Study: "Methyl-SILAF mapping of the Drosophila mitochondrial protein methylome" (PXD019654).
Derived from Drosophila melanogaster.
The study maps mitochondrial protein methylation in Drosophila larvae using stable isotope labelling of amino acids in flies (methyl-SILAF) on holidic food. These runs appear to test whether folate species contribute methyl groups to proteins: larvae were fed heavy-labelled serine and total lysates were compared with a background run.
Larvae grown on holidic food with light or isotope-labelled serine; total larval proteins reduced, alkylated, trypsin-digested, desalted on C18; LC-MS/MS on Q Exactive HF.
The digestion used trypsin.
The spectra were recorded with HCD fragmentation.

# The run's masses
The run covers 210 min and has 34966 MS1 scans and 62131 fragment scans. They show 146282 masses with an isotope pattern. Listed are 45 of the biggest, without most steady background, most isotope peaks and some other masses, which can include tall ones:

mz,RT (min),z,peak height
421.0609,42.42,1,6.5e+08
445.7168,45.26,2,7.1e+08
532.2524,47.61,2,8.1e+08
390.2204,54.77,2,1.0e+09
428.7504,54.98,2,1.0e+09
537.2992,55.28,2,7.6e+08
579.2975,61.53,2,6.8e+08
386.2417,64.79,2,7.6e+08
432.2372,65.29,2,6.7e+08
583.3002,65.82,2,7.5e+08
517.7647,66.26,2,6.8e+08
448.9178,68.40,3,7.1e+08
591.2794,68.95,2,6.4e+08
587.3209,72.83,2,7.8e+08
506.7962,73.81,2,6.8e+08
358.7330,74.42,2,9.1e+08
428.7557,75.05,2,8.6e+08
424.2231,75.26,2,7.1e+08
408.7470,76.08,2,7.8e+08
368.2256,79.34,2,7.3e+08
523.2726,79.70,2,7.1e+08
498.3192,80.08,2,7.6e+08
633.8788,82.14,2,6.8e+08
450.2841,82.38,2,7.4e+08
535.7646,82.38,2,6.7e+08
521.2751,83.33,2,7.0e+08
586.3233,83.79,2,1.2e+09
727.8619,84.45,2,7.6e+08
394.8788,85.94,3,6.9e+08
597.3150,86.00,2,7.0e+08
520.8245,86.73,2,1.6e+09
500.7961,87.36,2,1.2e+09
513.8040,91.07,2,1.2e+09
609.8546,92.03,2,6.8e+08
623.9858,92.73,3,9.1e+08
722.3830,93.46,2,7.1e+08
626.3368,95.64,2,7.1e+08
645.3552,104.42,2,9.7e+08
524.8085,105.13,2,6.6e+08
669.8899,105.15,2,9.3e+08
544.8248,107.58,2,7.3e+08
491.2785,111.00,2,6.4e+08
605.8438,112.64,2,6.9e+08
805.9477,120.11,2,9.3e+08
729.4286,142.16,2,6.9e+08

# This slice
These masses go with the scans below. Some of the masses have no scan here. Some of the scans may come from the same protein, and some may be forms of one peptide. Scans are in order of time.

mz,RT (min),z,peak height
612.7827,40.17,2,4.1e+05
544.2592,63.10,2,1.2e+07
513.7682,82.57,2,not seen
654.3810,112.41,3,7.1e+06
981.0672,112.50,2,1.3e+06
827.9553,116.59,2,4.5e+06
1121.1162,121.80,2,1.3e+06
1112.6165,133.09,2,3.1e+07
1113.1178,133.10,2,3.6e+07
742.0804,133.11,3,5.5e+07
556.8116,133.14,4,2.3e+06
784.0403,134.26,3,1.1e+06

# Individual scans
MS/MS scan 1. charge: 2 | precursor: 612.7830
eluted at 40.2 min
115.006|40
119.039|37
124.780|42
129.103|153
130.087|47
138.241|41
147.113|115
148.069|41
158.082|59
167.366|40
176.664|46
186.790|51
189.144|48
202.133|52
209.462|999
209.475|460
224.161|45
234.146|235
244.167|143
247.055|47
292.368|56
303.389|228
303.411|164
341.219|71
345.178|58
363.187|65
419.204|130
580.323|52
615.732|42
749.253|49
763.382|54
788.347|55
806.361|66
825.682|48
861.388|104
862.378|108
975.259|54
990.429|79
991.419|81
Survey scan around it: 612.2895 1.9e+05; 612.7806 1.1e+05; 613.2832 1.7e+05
Putative peptide: QQQENAYESK (50%)
Marked peaks: 129.103: y1-H2O, 130.087: y1-NH3, 147.113: y1, 234.146: y2, 345.178: y3-H2O, 363.187: y3, 862.378: b7, 991.419: b8

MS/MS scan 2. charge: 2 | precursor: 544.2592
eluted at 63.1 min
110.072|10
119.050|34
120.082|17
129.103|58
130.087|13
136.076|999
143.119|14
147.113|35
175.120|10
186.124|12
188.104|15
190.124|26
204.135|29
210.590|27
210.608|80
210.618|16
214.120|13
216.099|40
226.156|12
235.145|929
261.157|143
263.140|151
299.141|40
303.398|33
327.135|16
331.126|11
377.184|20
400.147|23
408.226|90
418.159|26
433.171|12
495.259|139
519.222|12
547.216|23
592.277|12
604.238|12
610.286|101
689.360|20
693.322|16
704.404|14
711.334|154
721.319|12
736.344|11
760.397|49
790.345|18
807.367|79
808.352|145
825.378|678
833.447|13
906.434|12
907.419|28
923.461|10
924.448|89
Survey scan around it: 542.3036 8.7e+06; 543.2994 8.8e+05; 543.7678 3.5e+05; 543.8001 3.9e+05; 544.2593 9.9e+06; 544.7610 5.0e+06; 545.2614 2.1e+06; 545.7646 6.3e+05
Putative peptide: YVNTDSFGGK (99%)
Marked peaks: 120.082: imm. F, 129.103: y1-H2O, 130.087: y1-NH3, 136.076: imm. Y, 147.113: y1, 186.124: y2-H2O, 188.104: int NT-CO, 204.135: y2, 214.120: int VN, 216.099: int NT, 235.145: a2, 261.157: y3, 263.140: b2, 331.126: int NTD, 377.184: b3, 408.226: y4, 418.159: int NTDS, 495.259: y5, 592.277: y6-H2O, 610.286: y6, 693.322: y7-H2O, 711.334: y7, 807.367: y8-H2O, 808.352: y8-NH3, 825.378: y8, 906.434: y9-H2O, 907.419: y9-NH3, 924.448: y9

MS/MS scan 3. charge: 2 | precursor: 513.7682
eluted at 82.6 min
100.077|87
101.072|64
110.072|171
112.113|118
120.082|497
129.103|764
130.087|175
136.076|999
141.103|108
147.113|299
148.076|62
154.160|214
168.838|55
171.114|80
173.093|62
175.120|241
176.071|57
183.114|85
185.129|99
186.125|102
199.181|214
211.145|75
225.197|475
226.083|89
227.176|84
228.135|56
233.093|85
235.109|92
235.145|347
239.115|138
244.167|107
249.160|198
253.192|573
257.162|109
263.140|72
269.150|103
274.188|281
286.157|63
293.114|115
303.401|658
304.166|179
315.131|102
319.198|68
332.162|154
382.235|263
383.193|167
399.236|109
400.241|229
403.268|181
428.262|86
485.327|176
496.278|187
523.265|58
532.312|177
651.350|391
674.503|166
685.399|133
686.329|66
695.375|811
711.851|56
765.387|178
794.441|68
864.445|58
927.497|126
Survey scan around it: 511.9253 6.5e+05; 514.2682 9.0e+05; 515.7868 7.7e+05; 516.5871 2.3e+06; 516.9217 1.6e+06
Putative peptide: [Formyl]-FGVYEAGKK (85%)
Marked peaks: 120.082: imm. F, 129.103: y1-H2O, 130.087: y1-NH3, 136.076: imm. Y, 147.113: y1, 148.076: a1, 176.071: b1, 233.093: b2, 257.162: int AGK, 304.166: a3, 332.162: b3, 403.268: y4, 532.312: y5, 695.375: y6, 794.441: y7

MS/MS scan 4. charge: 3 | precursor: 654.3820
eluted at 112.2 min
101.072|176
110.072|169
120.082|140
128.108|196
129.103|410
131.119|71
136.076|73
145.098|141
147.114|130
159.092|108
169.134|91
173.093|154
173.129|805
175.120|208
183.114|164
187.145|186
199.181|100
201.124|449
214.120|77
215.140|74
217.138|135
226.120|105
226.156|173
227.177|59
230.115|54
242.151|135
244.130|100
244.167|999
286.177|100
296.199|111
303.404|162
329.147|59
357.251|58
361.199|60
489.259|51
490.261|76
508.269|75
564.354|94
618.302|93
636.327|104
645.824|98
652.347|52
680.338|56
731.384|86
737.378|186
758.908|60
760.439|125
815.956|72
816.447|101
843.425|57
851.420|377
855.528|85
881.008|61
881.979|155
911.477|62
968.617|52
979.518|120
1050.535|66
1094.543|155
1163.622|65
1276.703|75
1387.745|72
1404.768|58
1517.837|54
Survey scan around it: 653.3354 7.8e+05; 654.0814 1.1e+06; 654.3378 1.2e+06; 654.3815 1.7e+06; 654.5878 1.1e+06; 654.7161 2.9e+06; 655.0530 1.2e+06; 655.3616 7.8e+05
Putative peptide: VTLQTQQGHLSVAQLIPK (90%)
Marked peaks: 101.072: imm. Q, 110.072: imm. H, 129.103: y1-H2O, 147.114: y1, 173.129: a2, 183.114: b2-H2O, 201.124: b2, 226.156: y2-H2O, 244.167: y2, 296.199: b3-H2O, 357.251: y3, 760.439: y14²⁺, 815.956: y15-NH3²⁺, 855.528: y8, 881.008: y16²⁺, 968.617: y9

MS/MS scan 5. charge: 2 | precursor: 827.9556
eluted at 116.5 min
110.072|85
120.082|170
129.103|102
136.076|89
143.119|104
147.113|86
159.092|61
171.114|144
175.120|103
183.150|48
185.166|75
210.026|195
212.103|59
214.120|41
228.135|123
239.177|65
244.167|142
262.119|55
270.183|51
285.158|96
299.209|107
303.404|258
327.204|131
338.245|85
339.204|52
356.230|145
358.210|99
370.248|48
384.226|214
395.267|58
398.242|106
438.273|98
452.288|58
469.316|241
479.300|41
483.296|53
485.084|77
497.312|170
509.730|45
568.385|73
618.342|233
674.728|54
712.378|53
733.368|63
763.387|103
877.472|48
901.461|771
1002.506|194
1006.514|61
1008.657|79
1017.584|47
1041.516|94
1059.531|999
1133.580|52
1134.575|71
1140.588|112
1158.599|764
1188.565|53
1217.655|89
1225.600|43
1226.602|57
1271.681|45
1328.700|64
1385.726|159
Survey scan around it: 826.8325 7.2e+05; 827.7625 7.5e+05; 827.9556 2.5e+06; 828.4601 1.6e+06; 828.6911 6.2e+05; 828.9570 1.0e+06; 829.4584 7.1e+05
Putative peptide: GLVGGIVGTPADMVNVR (99%)
Marked peaks: 143.119: a2, 171.114: b2, 175.120: y1, 214.120: int VN, 228.135: int GGI, 270.183: b3, 299.209: a4, 327.204: b4, 356.230: a5, 384.226: b5, 469.316: a6, 479.300: b6-H2O, 497.312: b6, 618.342: y5, 733.368: y6, 901.461: y8, 1002.506: y9, 1041.516: y10-H2O, 1059.531: y10, 1140.588: y11-H2O, 1158.599: y11, 1271.681: y12, 1328.700: y13, 1385.726: y14

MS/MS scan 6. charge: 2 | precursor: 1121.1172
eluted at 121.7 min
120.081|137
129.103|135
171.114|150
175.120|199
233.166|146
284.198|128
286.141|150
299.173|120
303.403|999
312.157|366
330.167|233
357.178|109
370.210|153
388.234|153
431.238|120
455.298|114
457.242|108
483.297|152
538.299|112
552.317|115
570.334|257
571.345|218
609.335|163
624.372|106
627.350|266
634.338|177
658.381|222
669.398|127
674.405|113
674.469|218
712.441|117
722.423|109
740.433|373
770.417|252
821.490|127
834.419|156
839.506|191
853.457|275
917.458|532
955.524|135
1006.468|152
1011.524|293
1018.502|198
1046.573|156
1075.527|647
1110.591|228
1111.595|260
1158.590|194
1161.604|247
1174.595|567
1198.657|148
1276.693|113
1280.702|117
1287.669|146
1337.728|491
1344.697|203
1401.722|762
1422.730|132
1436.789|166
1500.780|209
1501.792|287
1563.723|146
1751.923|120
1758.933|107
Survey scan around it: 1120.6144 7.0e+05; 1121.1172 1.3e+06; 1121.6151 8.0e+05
Putative peptide: VALAGASGLVGGIVGTPADM[Oxidation]VNVR via the M+1 peak (99%)
Marked peaks: 171.114: b2, 175.120: y1, 284.198: b3, 388.234: y3, 455.298: a6, 483.297: b6, 552.317: b7-H2O, 570.334: b7, 609.335: b8-H2O, 627.350: b8, 634.338: y5, 712.441: a9, 722.423: b9-H2O, 740.433: b9, 821.490: b10-H2O, 839.506: b10, 853.457: y8-CH4SO, 917.458: y8, 1011.524: y10-CH4SO, 1018.502: y9, 1075.527: y10, 1110.591: y11-CH4SO, 1111.595: p-H2O²⁺, 1174.595: y11, 1280.702: y13-CH4SO, 1287.669: y12, 1337.728: y14-CH4SO, 1344.697: y13, 1401.722: y14, 1436.789: y15-CH4SO, 1500.780: y15, 1501.792: y15 M+1

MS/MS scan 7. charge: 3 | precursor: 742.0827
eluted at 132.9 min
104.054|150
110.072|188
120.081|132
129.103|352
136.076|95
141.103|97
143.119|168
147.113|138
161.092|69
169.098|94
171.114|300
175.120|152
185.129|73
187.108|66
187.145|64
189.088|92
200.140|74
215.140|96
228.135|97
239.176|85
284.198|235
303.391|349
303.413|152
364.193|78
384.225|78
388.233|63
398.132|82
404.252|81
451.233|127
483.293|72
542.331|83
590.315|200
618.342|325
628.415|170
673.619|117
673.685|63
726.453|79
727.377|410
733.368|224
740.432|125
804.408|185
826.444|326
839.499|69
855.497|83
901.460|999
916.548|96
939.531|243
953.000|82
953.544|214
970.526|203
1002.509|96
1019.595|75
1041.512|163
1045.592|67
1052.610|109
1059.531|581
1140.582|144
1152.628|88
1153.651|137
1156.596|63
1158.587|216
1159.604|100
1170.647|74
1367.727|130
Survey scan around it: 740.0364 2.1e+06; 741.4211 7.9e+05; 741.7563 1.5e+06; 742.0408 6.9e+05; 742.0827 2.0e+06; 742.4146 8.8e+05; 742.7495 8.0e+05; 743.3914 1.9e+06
Against scan 5, this peptide measures about 569.33 Da heavier. Recurring here: scan 5's y1, y5, y6, y8, y9 and y10. Shifted by that mass: that scan's b2 to 740.432 (b9 here), b3 to 839.499 (b10 here), b5 to 953.544 (b12 here).
Putative peptide: VALAGASGLVGGIVGTPADMVNVR (99%)
Marked peaks: 104.054: imm. M, 141.103: int PA-CO, 143.119: a2, 169.098: int PA, 171.114: b2, 175.120: y1, 185.129: int AL, 228.135: int GGI, 284.198: b3, 388.233: y3, 451.233: y8²⁺, 483.293: b6, 618.342: y5, 733.368: y6, 740.432: b9, 804.408: y7, 839.499: b10, 901.460: y8, 953.544: b12, 1002.509: y9, 1041.512: y10-H2O, 1059.531: y10, 1140.582: y11-H2O, 1367.727: y14-H2O

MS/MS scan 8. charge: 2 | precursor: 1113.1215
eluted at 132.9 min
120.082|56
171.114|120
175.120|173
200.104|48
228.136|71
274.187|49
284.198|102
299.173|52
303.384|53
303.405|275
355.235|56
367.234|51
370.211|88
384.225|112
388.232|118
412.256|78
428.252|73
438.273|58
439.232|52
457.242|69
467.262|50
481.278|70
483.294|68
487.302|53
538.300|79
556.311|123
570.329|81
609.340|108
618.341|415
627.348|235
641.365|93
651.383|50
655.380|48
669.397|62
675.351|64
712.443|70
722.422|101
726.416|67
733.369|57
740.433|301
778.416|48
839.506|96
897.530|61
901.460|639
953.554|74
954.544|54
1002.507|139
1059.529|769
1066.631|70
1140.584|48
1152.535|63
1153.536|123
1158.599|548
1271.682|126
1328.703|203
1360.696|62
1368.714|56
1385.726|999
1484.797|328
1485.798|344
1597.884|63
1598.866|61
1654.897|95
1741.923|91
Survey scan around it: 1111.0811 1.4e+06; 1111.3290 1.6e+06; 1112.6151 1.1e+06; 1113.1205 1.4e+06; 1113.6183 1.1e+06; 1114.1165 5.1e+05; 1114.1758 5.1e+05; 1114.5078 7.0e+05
Putative peptide: VALAGASGLVGGIVGTPADMVNVR via the M+1 peak (99%)
Marked peaks: 171.114: b2, 175.120: y1, 200.104: int AGA, 228.136: int GGI, 274.187: y2, 284.198: b3, 355.235: b4, 388.232: y3, 412.256: b5, 483.294: b6, 487.302: y4, 570.329: b7, 609.340: b8-H2O, 618.341: y5, 627.348: b8, 712.443: a9, 722.422: b9-H2O, 733.369: y6, 740.433: b9, 839.506: b10, 901.460: y8, 953.554: b12, 1002.507: y9, 1059.529: y10, 1066.631: b13, 1140.584: y11-H2O, 1158.599: y11, 1271.682: y12, 1328.703: y13, 1385.726: y14, 1484.797: y15, 1485.798: y15 M+1, 1597.884: y16, 1654.897: y17, 1741.923: y18

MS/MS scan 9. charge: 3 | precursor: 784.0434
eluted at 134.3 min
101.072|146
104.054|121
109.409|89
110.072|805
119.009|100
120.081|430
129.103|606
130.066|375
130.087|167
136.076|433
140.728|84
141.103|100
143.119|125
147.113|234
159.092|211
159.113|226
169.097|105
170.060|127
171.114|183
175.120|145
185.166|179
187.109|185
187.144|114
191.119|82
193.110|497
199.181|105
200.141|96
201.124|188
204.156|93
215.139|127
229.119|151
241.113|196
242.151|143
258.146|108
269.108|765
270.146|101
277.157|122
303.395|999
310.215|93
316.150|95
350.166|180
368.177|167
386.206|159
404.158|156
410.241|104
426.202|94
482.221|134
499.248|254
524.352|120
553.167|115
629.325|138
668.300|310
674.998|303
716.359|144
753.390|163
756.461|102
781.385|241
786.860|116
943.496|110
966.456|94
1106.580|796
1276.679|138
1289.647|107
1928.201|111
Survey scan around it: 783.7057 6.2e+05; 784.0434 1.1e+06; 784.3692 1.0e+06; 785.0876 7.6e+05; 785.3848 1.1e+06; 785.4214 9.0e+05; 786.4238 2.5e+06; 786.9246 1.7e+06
Putative peptide: unknown

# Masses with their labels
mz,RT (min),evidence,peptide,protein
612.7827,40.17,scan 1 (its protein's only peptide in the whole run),QQQENAYESK (uncertain),"Mcm10, if the peptide is right (rests on one peptide)"
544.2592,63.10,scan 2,YVNTDSFGGK,Dic1
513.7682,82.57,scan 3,[Formyl]-FGVYEAGKK,Dic1
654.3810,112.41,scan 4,VTLQTQQGHLSVAQLIPK,Dic1
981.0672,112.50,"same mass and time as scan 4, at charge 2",VTLQTQQGHLSVAQLIPK,Dic1
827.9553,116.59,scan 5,GLVGGIVGTPADMVNVR,Dic1
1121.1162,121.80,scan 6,VALAGASGLVGGIVGTPADM[Oxidation]VNVR via the M+1 peak,Dic1
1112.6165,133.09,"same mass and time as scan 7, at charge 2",VALAGASGLVGGIVGTPADMVNVR,Dic1
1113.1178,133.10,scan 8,VALAGASGLVGGIVGTPADMVNVR via the M+1 peak,Dic1
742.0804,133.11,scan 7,VALAGASGLVGGIVGTPADMVNVR,Dic1
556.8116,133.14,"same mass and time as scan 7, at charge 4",VALAGASGLVGGIVGTPADMVNVR,Dic1
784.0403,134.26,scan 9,unknown,-

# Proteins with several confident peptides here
- Scans 2, 3, 4, 5, 6, 7 and 8: 5 peptides of BcDNA.GH02431 (Dic1, Q9Y166). These scans cover residues 32-49 and 78-120 of its 280 residues.